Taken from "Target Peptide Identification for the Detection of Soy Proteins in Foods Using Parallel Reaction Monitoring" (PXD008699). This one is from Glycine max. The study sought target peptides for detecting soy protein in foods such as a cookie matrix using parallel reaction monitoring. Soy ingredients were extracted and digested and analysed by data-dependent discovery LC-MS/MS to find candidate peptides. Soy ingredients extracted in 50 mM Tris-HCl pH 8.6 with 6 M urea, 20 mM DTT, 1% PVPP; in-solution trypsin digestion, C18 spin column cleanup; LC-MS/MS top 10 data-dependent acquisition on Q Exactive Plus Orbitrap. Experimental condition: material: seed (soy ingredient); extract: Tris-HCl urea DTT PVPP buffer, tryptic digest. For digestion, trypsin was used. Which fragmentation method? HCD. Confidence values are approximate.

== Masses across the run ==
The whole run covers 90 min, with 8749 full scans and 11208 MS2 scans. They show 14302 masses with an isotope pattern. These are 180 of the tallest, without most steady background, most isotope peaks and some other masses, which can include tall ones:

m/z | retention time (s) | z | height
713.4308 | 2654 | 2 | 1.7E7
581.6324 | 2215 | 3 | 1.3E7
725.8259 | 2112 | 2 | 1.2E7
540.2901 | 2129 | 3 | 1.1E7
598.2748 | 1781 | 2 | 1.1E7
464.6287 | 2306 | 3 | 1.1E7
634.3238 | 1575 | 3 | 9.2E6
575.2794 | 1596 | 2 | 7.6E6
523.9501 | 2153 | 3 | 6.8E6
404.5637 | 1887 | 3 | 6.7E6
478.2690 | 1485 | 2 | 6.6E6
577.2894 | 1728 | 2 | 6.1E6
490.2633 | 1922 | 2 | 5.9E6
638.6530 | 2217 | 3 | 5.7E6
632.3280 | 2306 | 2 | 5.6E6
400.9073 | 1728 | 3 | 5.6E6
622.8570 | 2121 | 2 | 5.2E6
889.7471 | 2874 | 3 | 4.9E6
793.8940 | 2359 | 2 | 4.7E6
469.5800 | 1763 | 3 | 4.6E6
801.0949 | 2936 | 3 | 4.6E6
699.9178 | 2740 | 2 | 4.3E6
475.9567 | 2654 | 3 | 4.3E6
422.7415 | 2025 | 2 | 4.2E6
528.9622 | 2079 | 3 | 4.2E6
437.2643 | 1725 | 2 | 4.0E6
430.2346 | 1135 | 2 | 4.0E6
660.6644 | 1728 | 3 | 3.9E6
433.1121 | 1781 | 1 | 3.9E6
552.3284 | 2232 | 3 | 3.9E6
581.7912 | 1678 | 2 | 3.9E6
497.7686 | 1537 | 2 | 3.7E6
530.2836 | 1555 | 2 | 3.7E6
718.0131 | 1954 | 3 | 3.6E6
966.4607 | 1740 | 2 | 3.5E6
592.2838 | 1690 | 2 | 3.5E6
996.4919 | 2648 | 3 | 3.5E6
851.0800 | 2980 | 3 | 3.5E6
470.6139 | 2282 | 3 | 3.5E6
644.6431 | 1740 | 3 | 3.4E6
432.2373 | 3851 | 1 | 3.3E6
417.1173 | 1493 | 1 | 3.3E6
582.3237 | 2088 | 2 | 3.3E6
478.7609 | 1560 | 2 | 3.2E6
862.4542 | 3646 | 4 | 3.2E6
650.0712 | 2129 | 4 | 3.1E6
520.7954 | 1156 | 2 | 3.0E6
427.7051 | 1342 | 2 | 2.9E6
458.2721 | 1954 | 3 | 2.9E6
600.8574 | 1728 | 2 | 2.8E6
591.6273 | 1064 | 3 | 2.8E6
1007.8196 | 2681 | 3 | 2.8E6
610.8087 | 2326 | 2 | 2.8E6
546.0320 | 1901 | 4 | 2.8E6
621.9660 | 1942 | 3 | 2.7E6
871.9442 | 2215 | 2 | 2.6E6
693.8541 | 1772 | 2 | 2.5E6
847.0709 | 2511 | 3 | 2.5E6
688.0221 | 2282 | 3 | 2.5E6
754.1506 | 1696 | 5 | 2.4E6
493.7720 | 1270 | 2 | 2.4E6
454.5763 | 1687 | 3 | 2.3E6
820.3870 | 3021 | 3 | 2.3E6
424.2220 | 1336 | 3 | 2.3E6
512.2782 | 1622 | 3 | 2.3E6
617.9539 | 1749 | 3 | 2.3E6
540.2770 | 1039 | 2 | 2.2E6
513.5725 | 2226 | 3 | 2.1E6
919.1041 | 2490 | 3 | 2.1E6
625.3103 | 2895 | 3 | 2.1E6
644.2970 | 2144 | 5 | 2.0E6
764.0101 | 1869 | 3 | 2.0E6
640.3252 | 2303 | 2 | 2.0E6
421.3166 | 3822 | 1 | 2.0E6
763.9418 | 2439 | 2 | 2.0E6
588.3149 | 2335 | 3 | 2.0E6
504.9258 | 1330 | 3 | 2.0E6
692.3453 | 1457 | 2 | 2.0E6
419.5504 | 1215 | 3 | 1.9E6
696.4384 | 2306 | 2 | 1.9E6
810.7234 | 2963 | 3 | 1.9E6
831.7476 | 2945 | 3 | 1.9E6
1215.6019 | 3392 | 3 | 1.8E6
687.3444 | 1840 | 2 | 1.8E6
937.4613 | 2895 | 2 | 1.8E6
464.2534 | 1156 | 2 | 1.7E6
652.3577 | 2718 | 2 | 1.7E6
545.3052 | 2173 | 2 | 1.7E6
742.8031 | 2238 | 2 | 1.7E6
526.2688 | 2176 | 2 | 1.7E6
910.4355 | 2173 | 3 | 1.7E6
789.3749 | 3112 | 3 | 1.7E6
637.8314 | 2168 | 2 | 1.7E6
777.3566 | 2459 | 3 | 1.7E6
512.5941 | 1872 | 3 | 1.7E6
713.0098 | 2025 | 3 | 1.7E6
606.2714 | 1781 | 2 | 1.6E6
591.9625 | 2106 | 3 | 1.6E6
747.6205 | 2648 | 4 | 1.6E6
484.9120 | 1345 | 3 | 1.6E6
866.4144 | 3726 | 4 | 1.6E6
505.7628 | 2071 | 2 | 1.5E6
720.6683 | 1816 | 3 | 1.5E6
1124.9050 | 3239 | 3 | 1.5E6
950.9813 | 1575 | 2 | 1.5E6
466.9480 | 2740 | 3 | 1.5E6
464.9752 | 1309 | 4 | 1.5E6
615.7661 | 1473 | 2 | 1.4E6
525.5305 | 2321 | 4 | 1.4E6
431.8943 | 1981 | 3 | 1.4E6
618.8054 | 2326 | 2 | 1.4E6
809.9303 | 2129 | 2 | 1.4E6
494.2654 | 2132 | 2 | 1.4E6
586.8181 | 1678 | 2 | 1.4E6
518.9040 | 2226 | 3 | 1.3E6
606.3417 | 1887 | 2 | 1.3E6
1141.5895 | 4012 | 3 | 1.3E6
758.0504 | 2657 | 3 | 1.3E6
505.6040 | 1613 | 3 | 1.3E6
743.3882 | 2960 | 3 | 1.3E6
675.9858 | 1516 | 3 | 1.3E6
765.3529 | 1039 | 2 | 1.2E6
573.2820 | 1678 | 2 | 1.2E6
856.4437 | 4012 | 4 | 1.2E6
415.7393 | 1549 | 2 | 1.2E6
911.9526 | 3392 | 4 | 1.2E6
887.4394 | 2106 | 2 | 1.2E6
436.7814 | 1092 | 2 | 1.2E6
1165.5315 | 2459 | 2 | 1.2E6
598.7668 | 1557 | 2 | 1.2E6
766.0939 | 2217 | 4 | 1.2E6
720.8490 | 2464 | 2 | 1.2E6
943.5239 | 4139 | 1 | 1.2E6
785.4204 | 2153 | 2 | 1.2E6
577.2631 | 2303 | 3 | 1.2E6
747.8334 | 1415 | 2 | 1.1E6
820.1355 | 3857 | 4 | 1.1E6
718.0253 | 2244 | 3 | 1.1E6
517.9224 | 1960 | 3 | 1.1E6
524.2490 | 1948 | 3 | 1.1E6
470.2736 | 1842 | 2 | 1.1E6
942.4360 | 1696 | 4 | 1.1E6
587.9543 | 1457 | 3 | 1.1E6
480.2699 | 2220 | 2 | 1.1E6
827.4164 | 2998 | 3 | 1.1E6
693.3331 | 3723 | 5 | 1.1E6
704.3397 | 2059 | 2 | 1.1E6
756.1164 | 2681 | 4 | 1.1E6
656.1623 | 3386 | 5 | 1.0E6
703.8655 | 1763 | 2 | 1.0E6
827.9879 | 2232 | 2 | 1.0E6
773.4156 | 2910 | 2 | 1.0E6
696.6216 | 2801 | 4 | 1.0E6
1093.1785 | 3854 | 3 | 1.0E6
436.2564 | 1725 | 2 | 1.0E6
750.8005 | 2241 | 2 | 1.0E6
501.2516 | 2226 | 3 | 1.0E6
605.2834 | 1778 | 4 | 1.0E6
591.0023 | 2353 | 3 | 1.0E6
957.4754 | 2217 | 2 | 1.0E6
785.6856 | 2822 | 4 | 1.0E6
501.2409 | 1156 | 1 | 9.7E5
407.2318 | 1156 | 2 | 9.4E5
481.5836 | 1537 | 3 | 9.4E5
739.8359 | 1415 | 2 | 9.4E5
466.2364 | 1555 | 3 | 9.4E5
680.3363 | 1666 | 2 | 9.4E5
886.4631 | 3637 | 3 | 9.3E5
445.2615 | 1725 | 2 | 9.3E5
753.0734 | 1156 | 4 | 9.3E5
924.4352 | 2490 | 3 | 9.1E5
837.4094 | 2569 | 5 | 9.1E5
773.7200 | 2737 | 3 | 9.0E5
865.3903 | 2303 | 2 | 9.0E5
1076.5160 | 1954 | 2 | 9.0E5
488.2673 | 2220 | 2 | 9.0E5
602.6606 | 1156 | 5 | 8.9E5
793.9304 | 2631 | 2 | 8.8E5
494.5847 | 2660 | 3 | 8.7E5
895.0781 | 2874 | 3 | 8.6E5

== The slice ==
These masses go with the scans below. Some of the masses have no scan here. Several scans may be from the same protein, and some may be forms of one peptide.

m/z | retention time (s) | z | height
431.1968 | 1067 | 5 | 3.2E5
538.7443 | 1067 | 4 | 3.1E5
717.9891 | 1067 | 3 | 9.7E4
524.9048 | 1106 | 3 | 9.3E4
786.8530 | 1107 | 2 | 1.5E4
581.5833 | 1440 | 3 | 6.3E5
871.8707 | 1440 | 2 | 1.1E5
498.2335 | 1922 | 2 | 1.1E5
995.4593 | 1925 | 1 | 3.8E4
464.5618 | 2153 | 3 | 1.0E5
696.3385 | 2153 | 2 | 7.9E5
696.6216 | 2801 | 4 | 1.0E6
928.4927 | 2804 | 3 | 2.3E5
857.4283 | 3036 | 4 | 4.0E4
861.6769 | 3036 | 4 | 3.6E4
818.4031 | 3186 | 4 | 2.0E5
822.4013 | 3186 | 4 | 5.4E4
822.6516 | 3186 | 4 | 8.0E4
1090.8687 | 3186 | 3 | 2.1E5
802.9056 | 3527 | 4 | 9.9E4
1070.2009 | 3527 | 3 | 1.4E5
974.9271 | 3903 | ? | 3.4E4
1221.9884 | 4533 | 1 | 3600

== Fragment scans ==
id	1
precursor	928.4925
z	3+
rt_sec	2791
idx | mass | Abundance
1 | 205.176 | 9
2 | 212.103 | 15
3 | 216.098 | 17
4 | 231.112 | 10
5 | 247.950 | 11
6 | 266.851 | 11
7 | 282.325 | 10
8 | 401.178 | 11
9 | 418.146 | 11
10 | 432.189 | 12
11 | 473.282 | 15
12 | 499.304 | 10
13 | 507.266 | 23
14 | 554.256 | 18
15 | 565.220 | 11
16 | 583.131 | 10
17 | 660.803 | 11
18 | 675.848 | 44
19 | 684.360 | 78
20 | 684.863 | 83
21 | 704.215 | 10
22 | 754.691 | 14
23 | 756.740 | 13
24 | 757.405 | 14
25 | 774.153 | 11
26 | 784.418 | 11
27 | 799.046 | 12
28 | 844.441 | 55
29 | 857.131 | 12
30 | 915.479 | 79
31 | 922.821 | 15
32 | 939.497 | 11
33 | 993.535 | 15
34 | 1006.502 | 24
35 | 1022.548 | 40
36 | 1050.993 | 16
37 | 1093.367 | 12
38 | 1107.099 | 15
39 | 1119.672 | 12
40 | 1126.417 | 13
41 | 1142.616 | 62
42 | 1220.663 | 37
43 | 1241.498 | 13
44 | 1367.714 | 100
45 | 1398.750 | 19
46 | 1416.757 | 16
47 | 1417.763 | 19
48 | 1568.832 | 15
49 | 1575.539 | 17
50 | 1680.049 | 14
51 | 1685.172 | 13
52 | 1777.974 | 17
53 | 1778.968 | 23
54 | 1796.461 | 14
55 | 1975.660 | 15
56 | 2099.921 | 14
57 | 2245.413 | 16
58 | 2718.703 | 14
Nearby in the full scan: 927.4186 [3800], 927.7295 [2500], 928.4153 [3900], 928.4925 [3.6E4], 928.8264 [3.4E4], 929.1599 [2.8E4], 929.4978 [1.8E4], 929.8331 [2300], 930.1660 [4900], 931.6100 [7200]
Top candidate: NTQGVAGLGHAPISLPNQLASHFGLQR
Certainty: firm
Source protein: Basic 7S globulin (BG, P13917)
Fragment matches: y(12) = 1367.71, y(12)++ isotope = 684.86, y(8) = 915.48, y(12)++ = 684.36, y(22)++ = 1142.62, y(7) = 844.44, y(12)-NH3++ = 675.85, y(24)++ = 1220.66, b(11) = 1006.50, y(16) isotope = 1778.97, b(15)-H2O = 1398.75, b(15) isotope = 1417.76, b(6)-NH3 = 554.26, y(16) = 1777.97, b(2) = 216.10, b(15) = 1416.76, int. PN = 212.10, y(21)++ = 1107.10, y(18)++ = 993.54, y(4) = 473.28, precursor-NH3+++ = 922.82, y(6) = 757.41, y(14)++ = 784.42, b(4) = 401.18

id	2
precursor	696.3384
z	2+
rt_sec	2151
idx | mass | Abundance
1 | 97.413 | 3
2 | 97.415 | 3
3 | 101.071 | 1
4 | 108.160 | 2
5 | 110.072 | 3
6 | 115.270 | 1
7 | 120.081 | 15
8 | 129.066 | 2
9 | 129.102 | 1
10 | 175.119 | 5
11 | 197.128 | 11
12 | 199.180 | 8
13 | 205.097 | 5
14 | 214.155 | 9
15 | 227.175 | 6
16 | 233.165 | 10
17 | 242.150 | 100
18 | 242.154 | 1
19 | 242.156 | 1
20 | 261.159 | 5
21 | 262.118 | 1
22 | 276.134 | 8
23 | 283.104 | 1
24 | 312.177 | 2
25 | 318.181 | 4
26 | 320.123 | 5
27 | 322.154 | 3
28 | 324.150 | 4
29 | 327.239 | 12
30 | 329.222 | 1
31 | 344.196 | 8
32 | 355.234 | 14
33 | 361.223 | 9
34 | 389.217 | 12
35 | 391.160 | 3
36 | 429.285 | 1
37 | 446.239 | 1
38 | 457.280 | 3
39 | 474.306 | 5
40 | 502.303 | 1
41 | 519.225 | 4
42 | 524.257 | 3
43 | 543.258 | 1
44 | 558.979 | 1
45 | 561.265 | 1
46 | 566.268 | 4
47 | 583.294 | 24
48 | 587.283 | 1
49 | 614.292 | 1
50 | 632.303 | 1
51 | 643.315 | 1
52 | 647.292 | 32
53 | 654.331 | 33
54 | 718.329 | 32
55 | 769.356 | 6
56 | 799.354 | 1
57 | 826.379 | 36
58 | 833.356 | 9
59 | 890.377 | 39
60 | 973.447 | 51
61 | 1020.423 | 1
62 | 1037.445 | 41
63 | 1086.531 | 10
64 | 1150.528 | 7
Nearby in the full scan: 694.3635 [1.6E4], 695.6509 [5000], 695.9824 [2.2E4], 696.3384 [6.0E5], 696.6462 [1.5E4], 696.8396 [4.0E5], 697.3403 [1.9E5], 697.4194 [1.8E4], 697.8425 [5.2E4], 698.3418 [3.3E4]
Top candidate: GAIIFGDAPNNM(ox)R
Certainty: firm
Source protein: Basic 7S globulin (BG, P13917)
Fragment matches: b(3) = 242.15, y(9)-CH4SO = 973.45, y(9) = 1037.45, y(8) = 890.38, y(8)-CH4SO = 826.38, y(6)-CH4SO = 654.33, y(5) = 647.29, y(6) = 718.33, y(5)-CH4SO = 583.29, immonium F = 120.08, b(4) = 355.23, a(4) = 327.24, y(10)-CH4SO = 1086.53, int. IF-CO = 233.17, y(7) = 833.36, a(3) = 214.16, int. II-CO = 199.18, y(10) = 1150.53, y(7)-CH4SO = 769.36, int. II = 227.18, int. FGD = 320.12, a(5) = 474.31, int. FG = 205.10, y(1) = 175.12, int. IF = 261.16, int. IFG = 318.18, y(9)++ = 519.23, int. FGDA = 391.16, y(2) = 322.15, b(2) = 129.07, b(5) = 502.30, a(2) = 101.07, y(9)-NH3 = 1020.42

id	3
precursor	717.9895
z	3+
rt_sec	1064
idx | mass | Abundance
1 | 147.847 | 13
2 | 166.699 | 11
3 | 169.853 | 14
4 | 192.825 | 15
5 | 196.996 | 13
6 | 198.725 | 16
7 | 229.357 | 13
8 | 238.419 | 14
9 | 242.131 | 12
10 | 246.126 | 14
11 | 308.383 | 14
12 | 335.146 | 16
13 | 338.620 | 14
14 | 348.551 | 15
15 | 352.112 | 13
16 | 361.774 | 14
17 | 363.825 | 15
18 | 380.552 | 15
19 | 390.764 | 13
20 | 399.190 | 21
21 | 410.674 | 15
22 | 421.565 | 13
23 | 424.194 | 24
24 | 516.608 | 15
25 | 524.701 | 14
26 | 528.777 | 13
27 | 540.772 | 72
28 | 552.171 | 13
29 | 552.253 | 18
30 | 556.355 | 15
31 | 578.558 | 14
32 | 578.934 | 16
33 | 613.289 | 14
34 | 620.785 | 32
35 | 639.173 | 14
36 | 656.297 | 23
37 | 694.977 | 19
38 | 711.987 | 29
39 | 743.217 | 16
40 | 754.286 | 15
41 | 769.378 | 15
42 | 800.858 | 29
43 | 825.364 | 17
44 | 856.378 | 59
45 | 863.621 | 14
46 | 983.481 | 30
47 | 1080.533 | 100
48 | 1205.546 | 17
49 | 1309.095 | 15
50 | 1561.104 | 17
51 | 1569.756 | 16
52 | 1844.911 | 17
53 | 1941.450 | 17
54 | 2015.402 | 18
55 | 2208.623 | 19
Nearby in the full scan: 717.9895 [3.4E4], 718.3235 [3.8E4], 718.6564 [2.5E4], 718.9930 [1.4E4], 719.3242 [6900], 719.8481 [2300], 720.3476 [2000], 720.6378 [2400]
Top candidate: ANTHQC(cam)LSC(cam)PAASRPGC(cam)HK
Certainty: good
Source protein: Basic 7S globulin (BG, P13917) (or a close relative)
Fragment matches: y(10) = 1080.53, y(10)++ = 540.77, y(15)-NH3++ = 856.38, y(11)++ = 620.79, y(9) = 983.48, precursor-H2O+++ = 711.99, y(14)++ = 800.86, b(4) = 424.19, y(17)+++ = 656.30, b(5) = 552.25, b(7) = 825.36

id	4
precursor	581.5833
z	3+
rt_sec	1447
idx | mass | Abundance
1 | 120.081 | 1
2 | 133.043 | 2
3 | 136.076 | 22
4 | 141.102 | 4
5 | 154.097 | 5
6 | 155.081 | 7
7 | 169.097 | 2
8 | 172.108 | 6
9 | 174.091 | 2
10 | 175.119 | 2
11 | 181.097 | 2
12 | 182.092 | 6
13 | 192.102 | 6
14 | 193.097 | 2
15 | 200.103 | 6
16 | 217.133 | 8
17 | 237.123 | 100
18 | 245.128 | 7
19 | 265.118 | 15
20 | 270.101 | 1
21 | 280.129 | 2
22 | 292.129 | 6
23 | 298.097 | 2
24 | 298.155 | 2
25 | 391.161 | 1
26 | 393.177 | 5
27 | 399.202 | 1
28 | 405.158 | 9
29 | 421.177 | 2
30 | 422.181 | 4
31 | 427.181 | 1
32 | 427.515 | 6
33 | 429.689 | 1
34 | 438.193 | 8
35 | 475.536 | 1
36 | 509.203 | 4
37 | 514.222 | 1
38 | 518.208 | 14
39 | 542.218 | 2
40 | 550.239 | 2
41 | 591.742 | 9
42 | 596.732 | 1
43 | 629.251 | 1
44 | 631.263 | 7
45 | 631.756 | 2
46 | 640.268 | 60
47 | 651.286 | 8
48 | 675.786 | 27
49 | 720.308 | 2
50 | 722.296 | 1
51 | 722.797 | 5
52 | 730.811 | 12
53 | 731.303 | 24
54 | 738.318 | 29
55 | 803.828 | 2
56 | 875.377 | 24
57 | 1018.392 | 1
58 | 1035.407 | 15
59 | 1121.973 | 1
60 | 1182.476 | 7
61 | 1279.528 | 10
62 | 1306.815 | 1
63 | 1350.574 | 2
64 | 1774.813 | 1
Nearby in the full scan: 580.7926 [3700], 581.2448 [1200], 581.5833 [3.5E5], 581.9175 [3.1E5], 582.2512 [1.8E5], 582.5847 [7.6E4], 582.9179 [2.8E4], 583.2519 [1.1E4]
Top candidate: TYQAPFC(cam)HSTQC(cam)SR
Certainty: firm
Source protein: Basic 7S globulin (BG, P13917) (or a close relative)
Fragment matches: a(2) = 237.12, y(10)++ = 640.27, y(6) = 738.32, y(11)++ = 675.79, y(12)-NH3++ = 731.30, y(7) = 875.38, immonium Y = 136.08, b(2) = 265.12, y(8) = 1035.41, y(8)++ = 518.21, y(12)-H2O++ = 730.81, y(10) = 1279.53, y(3)-NH3 = 405.16, y(9)++ = 591.74, y(5) = 651.29, y(7)++ = 438.19, int. PF-CO = 217.13, y(9) = 1182.48, int. PF = 245.13, y(10)-H2O++ = 631.26, int. QA-CO = 172.11, int. YQ = 292.13, int. QA = 200.10, b(3) = 393.18, y(3) = 422.18, int. AP-CO = 141.10, y(8)-H2O++ = 509.20, y(1) = 175.12, int. AP = 169.10, y(4) = 550.24, int. C(cam)H = 298.10, int. PFC(cam)H = 542.22, y(6)-H2O = 720.31, immonium C(cam) = 133.04, y(10)-NH3++ = 631.76, y(11) = 1350.57, int. C(cam)H-CO = 270.10, immonium F = 120.08, int. PFC(cam)HS = 629.25

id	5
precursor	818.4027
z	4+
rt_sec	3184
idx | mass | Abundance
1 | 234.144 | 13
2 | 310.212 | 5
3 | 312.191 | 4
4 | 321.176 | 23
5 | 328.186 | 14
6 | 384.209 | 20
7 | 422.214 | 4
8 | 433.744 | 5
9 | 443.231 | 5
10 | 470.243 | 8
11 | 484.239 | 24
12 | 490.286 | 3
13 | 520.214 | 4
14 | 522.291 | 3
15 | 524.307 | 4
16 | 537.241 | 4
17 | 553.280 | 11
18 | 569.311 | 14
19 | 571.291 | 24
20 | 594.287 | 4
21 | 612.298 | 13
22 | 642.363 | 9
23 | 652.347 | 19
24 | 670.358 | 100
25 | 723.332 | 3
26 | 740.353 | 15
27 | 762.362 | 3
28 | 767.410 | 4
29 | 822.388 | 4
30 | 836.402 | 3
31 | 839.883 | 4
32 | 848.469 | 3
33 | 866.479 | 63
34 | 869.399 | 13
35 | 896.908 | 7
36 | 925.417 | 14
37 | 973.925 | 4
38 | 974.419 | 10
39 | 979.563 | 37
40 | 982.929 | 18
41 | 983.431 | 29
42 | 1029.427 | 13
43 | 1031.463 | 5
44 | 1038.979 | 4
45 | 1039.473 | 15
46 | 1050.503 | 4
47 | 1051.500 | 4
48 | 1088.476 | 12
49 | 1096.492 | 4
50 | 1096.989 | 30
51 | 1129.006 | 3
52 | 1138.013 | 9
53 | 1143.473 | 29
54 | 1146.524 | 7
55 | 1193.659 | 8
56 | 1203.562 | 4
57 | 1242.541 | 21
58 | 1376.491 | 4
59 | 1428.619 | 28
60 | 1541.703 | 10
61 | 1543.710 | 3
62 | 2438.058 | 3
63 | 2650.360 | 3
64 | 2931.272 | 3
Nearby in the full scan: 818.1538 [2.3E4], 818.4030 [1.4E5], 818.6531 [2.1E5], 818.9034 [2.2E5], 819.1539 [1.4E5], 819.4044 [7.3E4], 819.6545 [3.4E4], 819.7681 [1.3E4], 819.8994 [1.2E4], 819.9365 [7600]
Top candidate: TPLMQVPVLVDLN(deam)GNHLWVNC(cam)EQQYSSK
Certainty: firm
Source protein: Basic 7S globulin (BG, P13917)
Fragment matches: b(6) = 670.36, b(8) = 866.48, b(9) = 979.56, y(18)++ = 1096.99, y(16)++ isotope = 983.43, y(9) = 1143.47, y(11) = 1428.62, b(5) = 571.29, y(4) = 484.24, y(3) = 321.18, y(10) = 1242.54, b(6)-H2O = 652.35, y(16)++ = 982.93, y(6) = 740.35, y(17)++ = 1039.47, int. PLMQV = 569.31, y(15)++ = 925.42, int. LVD = 328.19, y(7) = 869.40, y(2) = 234.14, y(5) = 612.30, y(8) = 1029.43, y(18)-NH3++ = 1088.48, b(5)-H2O = 553.28, y(16)-NH3++ = 974.42, y(12) = 1541.70, a(6) = 642.36, y(19)-NH3++ = 1138.01, b(11) = 1193.66, int. PLMQ = 470.24, y(19)++ = 1146.52, y(14)++ = 896.91, int. PVL = 310.21, b(4) = 443.23, y(16)-H2O++ = 973.93, y(13)++ = 839.88, b(7) = 767.41, int. PVLVD = 524.31, b(3) = 312.19, int. GNHL = 422.21, y(5)-H2O = 594.29, y(6)-NH3 = 723.33, b(8)-H2O = 848.47

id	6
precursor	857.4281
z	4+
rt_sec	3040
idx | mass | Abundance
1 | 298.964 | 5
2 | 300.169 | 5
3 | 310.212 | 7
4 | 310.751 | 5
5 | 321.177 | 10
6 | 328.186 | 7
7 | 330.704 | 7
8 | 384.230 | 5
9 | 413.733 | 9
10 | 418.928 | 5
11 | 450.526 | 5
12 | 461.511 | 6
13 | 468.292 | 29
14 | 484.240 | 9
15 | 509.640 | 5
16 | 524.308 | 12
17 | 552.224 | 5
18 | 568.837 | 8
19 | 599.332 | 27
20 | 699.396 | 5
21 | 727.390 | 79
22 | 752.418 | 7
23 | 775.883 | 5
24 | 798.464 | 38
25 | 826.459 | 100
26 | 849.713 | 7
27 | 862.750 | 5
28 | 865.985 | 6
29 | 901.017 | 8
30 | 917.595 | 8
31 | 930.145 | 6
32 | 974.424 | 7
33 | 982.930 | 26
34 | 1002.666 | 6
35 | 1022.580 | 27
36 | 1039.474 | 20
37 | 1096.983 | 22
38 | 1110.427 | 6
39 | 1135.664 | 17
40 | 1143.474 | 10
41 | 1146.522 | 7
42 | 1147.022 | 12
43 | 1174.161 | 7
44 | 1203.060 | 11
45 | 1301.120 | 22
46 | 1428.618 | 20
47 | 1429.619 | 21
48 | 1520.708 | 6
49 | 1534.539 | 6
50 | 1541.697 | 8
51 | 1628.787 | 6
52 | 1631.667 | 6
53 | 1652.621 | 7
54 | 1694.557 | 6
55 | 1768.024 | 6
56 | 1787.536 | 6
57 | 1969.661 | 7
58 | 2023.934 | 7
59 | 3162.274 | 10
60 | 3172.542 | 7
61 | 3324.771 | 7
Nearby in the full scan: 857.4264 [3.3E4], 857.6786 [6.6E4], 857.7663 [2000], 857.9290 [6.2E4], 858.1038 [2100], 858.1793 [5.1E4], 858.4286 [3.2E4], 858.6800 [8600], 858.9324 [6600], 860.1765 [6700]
Against scan 5, the neutral mass is about 156.10 Da heavier. Recurring here: that scan's y(4), y(9), y(11), y(12), y(16)++, y(17)++, y(18)++ and y(19)++. Shifted by that mass: scan 5's b(3) to 468.29 (b(4) here), b(4) to 599.33 (b(5) here), b(5) to 727.39 (b(6) here), b(6) to 826.46 (b(7) here), b(8) to 1022.58 (b(9) here).
Top candidate: RTPLMQVPVLVDLN(deam)GNHLWVNC(cam)EQQYSSK
Certainty: fair
Competing matches: RTPLMQVPVLVDLNGN(deam)HLWVNC(cam)EQQYSSK, speculative
Positional isomers that this scan does not fully resolve.
Source protein: Basic 7S globulin (BG, P13917)
Fragment matches under the best match: b(7) = 826.46, b(6) = 727.39, a(7) = 798.46, b(4) = 468.29, b(5) = 599.33, b(9) = 1022.58, y(16)++ = 982.93, y(18)++ = 1096.98, y(22)++ = 1301.12, y(11) isotope = 1429.62, y(17)++ = 1039.47, y(11) = 1428.62, b(10) = 1135.66, y(19)++ isotope = 1147.02, int. PVLVD = 524.31, y(20)++ = 1203.06, y(9) = 1143.47, y(3) = 321.18, b(7)++ = 413.73, y(4) = 484.24, y(12) = 1541.70, int. PVL = 310.21, y(16)-NH3++ = 974.42, y(19)++ = 1146.52, int. LVD = 328.19, b(5)++ = 300.17, a(6) = 699.40

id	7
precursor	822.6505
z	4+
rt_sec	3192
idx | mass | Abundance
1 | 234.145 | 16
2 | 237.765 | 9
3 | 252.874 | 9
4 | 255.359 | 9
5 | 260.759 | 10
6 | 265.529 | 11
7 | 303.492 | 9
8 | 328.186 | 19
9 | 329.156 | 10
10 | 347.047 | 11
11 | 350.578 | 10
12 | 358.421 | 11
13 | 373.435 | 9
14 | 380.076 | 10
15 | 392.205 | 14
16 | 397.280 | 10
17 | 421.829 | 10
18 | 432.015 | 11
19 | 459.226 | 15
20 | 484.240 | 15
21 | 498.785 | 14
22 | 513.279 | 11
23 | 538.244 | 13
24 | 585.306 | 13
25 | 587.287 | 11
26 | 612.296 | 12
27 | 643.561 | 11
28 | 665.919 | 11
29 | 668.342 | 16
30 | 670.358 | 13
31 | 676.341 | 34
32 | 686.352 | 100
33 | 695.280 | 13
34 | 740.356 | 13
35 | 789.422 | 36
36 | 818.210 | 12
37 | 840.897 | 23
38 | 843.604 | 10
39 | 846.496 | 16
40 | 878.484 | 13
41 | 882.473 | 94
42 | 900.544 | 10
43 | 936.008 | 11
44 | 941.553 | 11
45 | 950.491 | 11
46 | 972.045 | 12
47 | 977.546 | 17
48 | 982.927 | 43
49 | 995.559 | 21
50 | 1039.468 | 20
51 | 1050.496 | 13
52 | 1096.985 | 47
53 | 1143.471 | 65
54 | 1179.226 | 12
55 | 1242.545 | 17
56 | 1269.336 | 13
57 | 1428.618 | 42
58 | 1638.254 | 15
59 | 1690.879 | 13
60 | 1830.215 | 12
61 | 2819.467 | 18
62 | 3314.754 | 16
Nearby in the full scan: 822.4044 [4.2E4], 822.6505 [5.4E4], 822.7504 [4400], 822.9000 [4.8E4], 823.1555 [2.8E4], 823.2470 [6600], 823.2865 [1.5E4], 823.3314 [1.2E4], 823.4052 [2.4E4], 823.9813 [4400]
Top candidate: TPLM(ox)QVPVLVDLN(deam)GNHLWVNC(cam)EQQYSSK as its M+1 isotope
Certainty: fair
Competing matches: TPLM(ox)QVPVLVDLNGN(deam)HLWVNC(cam)EQQYSSK as its M+1 isotope, speculative
Source protein: Basic 7S globulin (BG, P13917)
Fragment matches under the best match: b(6) = 686.35, b(8) = 882.47, y(9) = 1143.47, y(18)++ = 1096.99, y(16)++ = 982.93, y(11) = 1428.62, b(9) = 995.56, y(17)++ = 1039.47, int. LVD = 328.19, y(10) = 1242.55, b(9)-H2O = 977.55, y(2) = 234.15, b(6)-H2O = 668.34, b(4) = 459.23, y(4) = 484.24, y(6) = 740.36, int. PLM(ox)QV = 585.31, y(5) = 612.30, int. LWVN = 513.28, b(5) = 587.29

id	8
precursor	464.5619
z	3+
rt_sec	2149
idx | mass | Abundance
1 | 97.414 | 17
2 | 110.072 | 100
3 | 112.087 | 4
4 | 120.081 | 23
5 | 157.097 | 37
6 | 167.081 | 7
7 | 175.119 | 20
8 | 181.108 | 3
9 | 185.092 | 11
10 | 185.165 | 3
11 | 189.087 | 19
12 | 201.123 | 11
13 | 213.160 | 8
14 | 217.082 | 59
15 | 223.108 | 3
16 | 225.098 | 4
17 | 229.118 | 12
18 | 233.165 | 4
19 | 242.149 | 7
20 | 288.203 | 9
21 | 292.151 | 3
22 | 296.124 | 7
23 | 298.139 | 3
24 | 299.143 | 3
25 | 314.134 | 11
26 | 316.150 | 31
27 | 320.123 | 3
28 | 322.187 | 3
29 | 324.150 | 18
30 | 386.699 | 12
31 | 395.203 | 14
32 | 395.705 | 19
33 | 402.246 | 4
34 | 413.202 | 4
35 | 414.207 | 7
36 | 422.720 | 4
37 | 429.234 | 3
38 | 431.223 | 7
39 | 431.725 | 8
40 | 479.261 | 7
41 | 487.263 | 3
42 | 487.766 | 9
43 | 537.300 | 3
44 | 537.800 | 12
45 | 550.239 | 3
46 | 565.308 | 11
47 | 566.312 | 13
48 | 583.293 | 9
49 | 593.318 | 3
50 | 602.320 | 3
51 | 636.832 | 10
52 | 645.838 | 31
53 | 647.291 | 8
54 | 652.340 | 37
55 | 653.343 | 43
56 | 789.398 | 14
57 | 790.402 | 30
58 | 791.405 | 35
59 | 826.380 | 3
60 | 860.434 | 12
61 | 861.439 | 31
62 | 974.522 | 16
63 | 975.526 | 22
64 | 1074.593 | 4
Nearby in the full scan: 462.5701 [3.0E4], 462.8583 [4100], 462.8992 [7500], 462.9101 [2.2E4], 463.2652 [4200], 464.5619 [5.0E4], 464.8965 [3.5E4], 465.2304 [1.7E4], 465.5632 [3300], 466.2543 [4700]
The same neutral mass as scan 2, in a different charge state and at about the same time. Shared peaks include scan 2's b(3), y(1) and y(5).
Top candidate: GAIIFGDAPNNM(ox)R
Certainty: good
Source protein: Basic 7S globulin (BG, P13917)
Fragment matches: immonium F = 120.08, y(1) = 175.12, y(5)++ = 324.15, y(5)-CH4SO = 583.29, y(5) = 647.29, b(3) = 242.15, immonium R-NH3 = 112.09, y(8)-CH4SO = 826.38, y(4) = 550.24, y(5)-CH4SO++ = 292.15

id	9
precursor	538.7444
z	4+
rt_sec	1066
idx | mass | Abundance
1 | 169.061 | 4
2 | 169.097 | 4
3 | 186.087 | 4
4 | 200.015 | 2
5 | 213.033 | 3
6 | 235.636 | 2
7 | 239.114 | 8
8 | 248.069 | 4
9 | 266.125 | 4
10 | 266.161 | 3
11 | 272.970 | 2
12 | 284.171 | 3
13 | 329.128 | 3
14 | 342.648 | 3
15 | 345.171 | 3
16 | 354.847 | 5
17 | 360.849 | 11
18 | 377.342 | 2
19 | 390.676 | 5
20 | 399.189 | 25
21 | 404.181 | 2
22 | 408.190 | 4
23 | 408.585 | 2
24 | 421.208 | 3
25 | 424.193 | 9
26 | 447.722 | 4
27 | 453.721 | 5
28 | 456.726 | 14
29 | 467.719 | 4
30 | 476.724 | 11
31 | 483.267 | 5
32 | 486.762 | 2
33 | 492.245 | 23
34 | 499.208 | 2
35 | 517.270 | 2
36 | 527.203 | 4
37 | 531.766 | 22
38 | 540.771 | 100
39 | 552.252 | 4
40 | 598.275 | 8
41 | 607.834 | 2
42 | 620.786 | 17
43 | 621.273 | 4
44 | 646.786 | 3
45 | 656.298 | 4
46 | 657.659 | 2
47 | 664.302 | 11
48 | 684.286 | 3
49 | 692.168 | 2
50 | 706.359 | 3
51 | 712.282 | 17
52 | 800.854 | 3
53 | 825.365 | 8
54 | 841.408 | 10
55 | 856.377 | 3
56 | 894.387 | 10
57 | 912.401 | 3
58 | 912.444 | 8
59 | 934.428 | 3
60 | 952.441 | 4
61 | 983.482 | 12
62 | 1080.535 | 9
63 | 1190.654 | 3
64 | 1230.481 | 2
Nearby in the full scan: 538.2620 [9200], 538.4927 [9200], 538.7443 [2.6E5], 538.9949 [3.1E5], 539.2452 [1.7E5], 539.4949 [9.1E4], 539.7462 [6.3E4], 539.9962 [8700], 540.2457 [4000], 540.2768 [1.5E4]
Same neutral mass as scan 3, at another charge and at about the same time. Recurring here: scan 3's b(5), b(7), y(9), y(10), y(10)++, y(11)++, y(14)++ and y(17)+++.
Top candidate: ANTHQC(cam)LSC(cam)PAASRPGC(cam)HK
Certainty: firm
Source protein: Basic 7S globulin (BG, P13917) (or a close relative)
Fragment matches: y(10)++ = 540.77, y(9)++ = 492.25, y(10)-H2O++ = 531.77, b(6) = 712.28, y(11)++ = 620.79, y(8)++ = 456.73, y(9) = 983.48, y(10)+++ = 360.85, y(12)++ = 664.30, b(8)-H2O = 894.39, y(7) = 841.41, y(10) = 1080.54, b(4) = 424.19, b(7) = 825.37, y(5) = 598.28, y(8) = 912.44, int. TH = 239.11, int. PAASR = 483.27, b(2)-NH3 = 169.06, int. THQC(cam) = 527.20, int. PA = 169.10, b(5) = 552.25, int. SC(cam) = 248.07, b(2) = 186.09, y(8)-H2O++ = 447.72, y(17)+++ = 656.30, int. HQ = 266.13, y(15)-NH3++ = 856.38, b(8) = 912.40, y(2)-H2O = 266.16, y(2) = 284.17, y(14)++ = 800.85, y(7)++ = 421.21, int. C(cam)PA = 329.13, a(6) = 684.29, b(7)-H2O++ = 404.18

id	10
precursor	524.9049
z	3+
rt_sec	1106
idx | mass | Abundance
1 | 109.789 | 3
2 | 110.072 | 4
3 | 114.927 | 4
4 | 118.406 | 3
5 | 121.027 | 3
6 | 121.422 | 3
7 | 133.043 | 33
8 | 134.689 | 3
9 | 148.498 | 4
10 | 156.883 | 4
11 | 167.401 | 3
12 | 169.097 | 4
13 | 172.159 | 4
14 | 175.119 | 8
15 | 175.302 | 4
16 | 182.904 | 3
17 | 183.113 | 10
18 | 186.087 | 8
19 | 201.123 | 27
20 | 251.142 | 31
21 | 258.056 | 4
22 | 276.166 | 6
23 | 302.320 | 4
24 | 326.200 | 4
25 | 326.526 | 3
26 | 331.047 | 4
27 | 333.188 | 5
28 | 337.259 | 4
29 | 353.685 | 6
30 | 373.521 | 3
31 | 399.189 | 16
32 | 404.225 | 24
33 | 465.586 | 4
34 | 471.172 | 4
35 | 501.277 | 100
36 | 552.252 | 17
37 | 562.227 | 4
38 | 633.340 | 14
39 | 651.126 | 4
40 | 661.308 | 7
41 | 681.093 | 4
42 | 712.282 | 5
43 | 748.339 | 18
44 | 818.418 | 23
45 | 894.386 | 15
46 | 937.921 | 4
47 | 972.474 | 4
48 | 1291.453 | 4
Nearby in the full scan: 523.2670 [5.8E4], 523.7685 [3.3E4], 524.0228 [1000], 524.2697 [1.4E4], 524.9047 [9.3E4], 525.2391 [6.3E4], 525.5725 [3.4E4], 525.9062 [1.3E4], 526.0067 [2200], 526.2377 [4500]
Relative to scan 3, the neutral mass is about 579.25 Da lighter. The peaks in common include that scan's b(5). Moved by the same mass, divided by the ion's charge: that scan's y(9) to 404.23 (y(4) here), y(10) to 501.28 (y(5) here), y(10)++ to 251.14 (y(5)++ here).
Top candidate: ANTHQC(cam)LSC(cam)PAASR
Certainty: firm
Source protein: Basic 7S globulin (BG, P13917) (or a close relative)
Fragment matches: y(5) = 501.28, immonium C(cam) = 133.04, y(5)++ = 251.14, int. LS = 201.12, y(4) = 404.23, y(7) = 748.34, b(5) = 552.25, b(8)-H2O = 894.39, int. LS-H2O = 183.11, b(2) = 186.09, y(1) = 175.12, y(6) = 661.31, y(3) = 333.19, b(6) = 712.28, int. PA = 169.10, immonium H = 110.07

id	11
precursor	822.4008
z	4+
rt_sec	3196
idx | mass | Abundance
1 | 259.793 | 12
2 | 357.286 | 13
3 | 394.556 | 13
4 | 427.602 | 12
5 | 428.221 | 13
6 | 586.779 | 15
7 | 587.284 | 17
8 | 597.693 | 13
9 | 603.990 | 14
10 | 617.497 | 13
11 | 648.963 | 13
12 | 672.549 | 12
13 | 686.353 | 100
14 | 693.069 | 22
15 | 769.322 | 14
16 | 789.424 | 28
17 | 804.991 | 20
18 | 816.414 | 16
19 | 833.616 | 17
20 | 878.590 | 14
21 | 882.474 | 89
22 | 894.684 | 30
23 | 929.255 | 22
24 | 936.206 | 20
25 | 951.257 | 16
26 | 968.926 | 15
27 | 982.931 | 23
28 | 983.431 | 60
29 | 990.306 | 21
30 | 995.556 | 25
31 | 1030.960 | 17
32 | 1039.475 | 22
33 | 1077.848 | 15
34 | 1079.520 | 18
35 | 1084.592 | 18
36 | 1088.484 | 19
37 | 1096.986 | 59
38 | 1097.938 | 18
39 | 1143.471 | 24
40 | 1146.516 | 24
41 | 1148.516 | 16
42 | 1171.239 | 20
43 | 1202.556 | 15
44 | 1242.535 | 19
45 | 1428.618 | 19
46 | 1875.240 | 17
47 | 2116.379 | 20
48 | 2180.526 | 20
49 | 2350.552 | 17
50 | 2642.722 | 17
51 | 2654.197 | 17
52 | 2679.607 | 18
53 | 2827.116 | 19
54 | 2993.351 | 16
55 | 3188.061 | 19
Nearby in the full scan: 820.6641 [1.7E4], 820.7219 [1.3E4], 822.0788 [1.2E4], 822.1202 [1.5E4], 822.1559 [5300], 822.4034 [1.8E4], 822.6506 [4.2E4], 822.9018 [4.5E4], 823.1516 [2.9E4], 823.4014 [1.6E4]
Relative to scan 5, this peptide measures about 15.99 Da heavier. Shared peaks include scan 5's y(9), y(10), y(11), y(16)++, y(17)++, y(18)++ and y(19)++. Moved by the same mass: that scan's b(5) to 587.28, b(6) to 686.35, b(8) to 882.47, b(9) to 995.56.
Top candidate: TPLM(ox)QVPVLVDLN(deam)GNHLWVNC(cam)EQQYSSK
Certainty: fair
Competing matches: TPLM(ox)QVPVLVDLNGN(deam)HLWVNC(cam)EQQYSSK, speculative
Positional isomers that this scan does not fully resolve.
Source protein: Basic 7S globulin (BG, P13917)
Fragment matches under the best match: b(6) = 686.35, b(8) = 882.47, y(18)++ = 1096.99, b(9) = 995.56, y(9) = 1143.47, y(19)++ = 1146.52, y(16)++ = 982.93, y(17)++ = 1039.48, y(11) = 1428.62, y(10) = 1242.54, y(17)-NH3++ = 1030.96, b(5) = 587.28

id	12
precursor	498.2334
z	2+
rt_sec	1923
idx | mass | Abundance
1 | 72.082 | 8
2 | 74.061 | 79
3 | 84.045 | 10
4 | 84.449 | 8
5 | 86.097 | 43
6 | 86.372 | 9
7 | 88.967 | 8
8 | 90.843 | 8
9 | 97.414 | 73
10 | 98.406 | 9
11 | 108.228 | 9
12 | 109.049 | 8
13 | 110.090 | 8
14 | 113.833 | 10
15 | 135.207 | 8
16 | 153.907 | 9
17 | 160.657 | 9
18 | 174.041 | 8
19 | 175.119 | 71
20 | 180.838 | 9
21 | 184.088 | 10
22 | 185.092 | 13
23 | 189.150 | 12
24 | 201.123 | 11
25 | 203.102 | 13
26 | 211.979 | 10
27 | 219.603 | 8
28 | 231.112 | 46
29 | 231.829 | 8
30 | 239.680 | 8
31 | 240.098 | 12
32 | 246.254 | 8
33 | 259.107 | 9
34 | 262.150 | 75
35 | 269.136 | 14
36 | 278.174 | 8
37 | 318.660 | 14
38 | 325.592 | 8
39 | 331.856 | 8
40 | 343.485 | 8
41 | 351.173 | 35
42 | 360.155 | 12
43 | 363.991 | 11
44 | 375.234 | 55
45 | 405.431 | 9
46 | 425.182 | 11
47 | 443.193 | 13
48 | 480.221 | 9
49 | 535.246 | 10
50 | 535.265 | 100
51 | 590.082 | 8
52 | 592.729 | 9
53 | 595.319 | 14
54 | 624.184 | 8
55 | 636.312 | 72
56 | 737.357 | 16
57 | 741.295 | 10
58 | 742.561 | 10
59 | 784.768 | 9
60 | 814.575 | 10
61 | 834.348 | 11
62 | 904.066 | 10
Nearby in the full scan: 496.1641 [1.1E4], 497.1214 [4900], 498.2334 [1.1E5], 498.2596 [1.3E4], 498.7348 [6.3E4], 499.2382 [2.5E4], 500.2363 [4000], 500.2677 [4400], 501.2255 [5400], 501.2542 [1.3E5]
Top candidate: (pyro)-QFTTC(cam)LSR
Certainty: firm
Source protein: Basic 7S globulin (BG, P13917) (or a close relative)
Fragment matches: y(4) = 535.27, immonium T = 74.06, y(2) = 262.15, y(5) = 636.31, y(1) = 175.12, y(3) = 375.23, a(2) = 231.11, immonium L/I = 86.10, y(6) = 737.36, y(5)++ = 318.66, int. TT = 203.10, b(4)-H2O = 443.19, int. TT-H2O = 185.09, b(3) = 360.16, int. LS = 201.12, a(1) = 84.05, b(2) = 259.11

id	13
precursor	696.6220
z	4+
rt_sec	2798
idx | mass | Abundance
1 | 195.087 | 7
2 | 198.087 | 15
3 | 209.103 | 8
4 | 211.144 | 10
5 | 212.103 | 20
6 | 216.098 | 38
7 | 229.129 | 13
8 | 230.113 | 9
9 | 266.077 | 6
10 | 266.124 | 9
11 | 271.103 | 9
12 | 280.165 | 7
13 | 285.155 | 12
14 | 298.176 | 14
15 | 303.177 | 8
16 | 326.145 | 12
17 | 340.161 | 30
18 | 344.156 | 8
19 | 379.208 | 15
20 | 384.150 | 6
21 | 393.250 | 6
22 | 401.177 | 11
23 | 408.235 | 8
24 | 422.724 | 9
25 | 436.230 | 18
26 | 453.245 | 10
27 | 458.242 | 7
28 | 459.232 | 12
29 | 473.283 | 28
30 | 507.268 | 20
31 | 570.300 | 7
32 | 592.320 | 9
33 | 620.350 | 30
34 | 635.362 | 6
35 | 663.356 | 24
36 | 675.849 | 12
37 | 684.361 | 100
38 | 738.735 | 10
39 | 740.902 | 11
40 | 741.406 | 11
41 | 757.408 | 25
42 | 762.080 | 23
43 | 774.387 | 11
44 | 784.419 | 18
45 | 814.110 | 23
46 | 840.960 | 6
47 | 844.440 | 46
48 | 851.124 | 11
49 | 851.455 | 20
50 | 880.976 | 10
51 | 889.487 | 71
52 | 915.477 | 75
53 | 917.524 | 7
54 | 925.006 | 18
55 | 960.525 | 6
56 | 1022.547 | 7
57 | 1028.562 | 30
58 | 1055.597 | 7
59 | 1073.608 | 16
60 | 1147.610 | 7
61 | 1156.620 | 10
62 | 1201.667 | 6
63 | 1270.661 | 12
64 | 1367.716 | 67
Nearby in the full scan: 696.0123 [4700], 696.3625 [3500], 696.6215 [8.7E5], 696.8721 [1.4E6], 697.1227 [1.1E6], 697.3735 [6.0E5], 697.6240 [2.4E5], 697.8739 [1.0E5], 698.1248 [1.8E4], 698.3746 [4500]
Same neutral mass as scan 1, at another charge and at about the same time. Shared peaks include that scan's b(4), y(4), y(6), y(7), y(8), y(12), y(12)++ and y(14)++.
Top candidate: NTQGVAGLGHAPISLPNQLASHFGLQR
Certainty: firm
Source protein: Basic 7S globulin (BG, P13917)
Fragment matches: y(12)++ = 684.36, y(8) = 915.48, y(16)++ = 889.49, y(12) = 1367.72, y(7) = 844.44, b(2) = 216.10, y(9) = 1028.56, int. PNQ = 340.16, y(5) = 620.35, y(4) = 473.28, y(6) = 757.41, y(24)+++ = 814.11, y(22)+++ = 762.08, int. PN = 212.10, y(14)++ = 784.42, y(17)++ = 925.01, y(6)++ = 379.21, b(2)-H2O = 198.09, int. PIS = 298.18, b(3)-H2O = 326.15, b(10)-H2O++ = 459.23, y(12)-NH3++ = 675.85, y(11) = 1270.66, int. QGV = 285.16, b(4) = 401.18, y(13)++ isotope = 741.41, y(13)++ = 740.90, int. PI = 211.14, y(16)-NH3++ = 880.98, y(10) = 1156.62, int. LPNQ = 453.25, int. GHA = 266.12, y(7)++ = 422.72, int. TQ = 230.11, int. HA = 209.10, b(3) = 344.16, y(2) = 303.18, y(8)++ = 458.24, int. PIS-H2O = 280.17, y(10)-NH3++ = 570.30, int. GH = 195.09, y(15)++ = 840.96, b(4)-NH3 = 384.15

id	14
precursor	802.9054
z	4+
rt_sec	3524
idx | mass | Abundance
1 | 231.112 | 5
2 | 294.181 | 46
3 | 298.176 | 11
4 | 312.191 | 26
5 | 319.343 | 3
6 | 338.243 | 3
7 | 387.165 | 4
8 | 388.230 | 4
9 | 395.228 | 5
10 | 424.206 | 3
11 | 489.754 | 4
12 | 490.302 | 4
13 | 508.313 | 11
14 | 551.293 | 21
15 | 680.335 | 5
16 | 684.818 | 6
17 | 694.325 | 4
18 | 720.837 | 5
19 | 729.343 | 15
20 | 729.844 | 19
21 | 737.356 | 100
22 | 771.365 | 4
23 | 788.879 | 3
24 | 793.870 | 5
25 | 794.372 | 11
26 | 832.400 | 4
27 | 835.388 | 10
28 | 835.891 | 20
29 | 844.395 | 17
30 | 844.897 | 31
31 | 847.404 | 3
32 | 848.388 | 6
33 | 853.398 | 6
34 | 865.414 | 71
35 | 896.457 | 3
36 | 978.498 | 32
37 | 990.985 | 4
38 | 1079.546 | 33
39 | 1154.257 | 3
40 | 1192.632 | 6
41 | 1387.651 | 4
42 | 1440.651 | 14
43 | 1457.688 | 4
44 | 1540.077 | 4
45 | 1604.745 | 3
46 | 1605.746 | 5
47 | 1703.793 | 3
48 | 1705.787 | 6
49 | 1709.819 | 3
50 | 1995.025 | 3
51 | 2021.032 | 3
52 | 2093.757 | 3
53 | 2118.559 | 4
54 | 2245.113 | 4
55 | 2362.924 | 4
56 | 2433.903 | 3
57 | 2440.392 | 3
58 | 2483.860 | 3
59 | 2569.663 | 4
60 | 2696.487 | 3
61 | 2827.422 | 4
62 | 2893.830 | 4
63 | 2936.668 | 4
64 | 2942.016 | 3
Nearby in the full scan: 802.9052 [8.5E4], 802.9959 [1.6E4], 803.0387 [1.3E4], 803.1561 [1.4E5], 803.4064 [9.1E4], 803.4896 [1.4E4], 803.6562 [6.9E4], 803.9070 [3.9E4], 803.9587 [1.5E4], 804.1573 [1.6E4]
Top candidate: QFQNQDIFHDLAFTPLTITLQGEYNVR
Certainty: good
Source protein: Basic 7S globulin (BG, P13917)
Fragment matches: y(6) = 737.36, y(7) = 865.41, int. TPL-H2O = 294.18, y(9) = 1079.55, y(8) = 978.50, b(14)-H2O++ isotope = 844.90, int. TPL = 312.19, y(4) = 551.29, b(12)++ isotope = 729.84, b(14)-H2O++ = 844.40, b(12)++ = 729.34, b(12)-NH3 = 1440.65, y(7)-NH3 = 848.39, y(10) = 1192.63, b(11)-H2O++ = 684.82, b(14)++ = 853.40, b(14) = 1705.79, b(13) isotope = 1605.75, y(5) = 680.34, b(13)-H2O++ = 793.87, b(3)-NH3 = 387.17, y(3) = 388.23, b(12) = 1457.69, y(8)++ = 489.75, y(7)-H2O = 847.40, y(7)-H2O++ = 424.21, b(13) = 1604.75

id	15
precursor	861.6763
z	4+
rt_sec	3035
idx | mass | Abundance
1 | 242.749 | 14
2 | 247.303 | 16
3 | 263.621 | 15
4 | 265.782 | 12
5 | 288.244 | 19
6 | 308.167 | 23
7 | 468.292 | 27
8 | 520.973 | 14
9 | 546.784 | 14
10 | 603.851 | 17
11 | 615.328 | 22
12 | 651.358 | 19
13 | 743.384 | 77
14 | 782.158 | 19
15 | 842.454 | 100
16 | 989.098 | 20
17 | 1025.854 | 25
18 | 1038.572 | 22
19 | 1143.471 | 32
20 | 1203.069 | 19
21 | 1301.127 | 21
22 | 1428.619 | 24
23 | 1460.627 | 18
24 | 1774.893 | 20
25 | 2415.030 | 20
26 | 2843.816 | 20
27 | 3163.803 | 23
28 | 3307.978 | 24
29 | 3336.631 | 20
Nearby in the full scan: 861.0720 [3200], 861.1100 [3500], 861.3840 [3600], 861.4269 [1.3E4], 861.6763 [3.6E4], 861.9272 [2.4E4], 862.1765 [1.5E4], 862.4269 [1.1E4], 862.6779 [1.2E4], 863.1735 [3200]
Top candidate: RTPLM(ox)QVPVLVDLN(deam)GNHLWVNC(cam)EQQYSSK as its M+1 isotope
Certainty: fair
Competing matches: RTPLM(ox)QVPVLVDLNGN(deam)HLWVNC(cam)EQQYSSK as its M+1 isotope, speculative
Source protein: Basic 7S globulin (BG, P13917)
Fragment matches under the best match: b(7) = 842.45, b(6) = 743.38, y(9) = 1143.47, b(4) = 468.29, y(11) = 1428.62, b(5)++ = 308.17, b(5) = 615.33, b(9) = 1038.57, y(22)++ = 1301.13, y(20)++ = 1203.07

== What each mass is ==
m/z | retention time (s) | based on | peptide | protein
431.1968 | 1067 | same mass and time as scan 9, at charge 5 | ANTHQC(cam)LSC(cam)PAASRPGC(cam)HK | BG (or a close relative)
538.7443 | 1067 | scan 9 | ANTHQC(cam)LSC(cam)PAASRPGC(cam)HK | BG (or a close relative)
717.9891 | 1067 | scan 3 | ANTHQC(cam)LSC(cam)PAASRPGC(cam)HK | BG (or a close relative)
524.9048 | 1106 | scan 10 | ANTHQC(cam)LSC(cam)PAASR | BG (or a close relative)
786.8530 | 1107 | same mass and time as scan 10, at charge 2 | ANTHQC(cam)LSC(cam)PAASR | BG (or a close relative)
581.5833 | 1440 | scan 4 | TYQAPFC(cam)HSTQC(cam)SR | BG (or a close relative)
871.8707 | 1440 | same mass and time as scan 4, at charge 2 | TYQAPFC(cam)HSTQC(cam)SR | BG (or a close relative)
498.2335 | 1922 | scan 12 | (pyro)-QFTTC(cam)LSR | BG (or a close relative)
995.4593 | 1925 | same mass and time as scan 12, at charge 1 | (pyro)-QFTTC(cam)LSR | BG (or a close relative)
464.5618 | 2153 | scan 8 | GAIIFGDAPNNM(ox)R | BG
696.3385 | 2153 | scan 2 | GAIIFGDAPNNM(ox)R | BG
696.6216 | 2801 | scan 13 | NTQGVAGLGHAPISLPNQLASHFGLQR | BG
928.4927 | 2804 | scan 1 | NTQGVAGLGHAPISLPNQLASHFGLQR | BG
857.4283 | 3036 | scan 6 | RTPLMQVPVLVDLN(deam)GNHLWVNC(cam)EQQYSSK (site uncertain) | BG
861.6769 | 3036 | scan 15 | RTPLM(ox)QVPVLVDLN(deam)GNHLWVNC(cam)EQQYSSK as its M+1 isotope (uncertain) | BG
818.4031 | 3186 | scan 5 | TPLMQVPVLVDLN(deam)GNHLWVNC(cam)EQQYSSK | BG
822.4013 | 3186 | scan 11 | TPLM(ox)QVPVLVDLN(deam)GNHLWVNC(cam)EQQYSSK (site uncertain) | BG
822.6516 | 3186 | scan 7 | TPLM(ox)QVPVLVDLN(deam)GNHLWVNC(cam)EQQYSSK as its M+1 isotope (uncertain) | BG
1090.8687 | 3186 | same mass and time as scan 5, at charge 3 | TPLMQVPVLVDLN(deam)GNHLWVNC(cam)EQQYSSK | BG
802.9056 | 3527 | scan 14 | QFQNQDIFHDLAFTPLTITLQGEYNVR | BG
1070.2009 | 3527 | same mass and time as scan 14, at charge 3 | QFQNQDIFHDLAFTPLTITLQGEYNVR | BG
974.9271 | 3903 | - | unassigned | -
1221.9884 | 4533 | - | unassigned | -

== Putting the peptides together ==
- Scans 1, 2, 3, 4, 5, 6, 7, 8, 9, 10, 11, 12, 13, 14 and 15: 9 peptides of Basic 7S globulin (BG, P13917). These scans cover residues 54-115, 178-212 and 218-257 of its 427 residues. 4 of the peptides could also come from a close relative.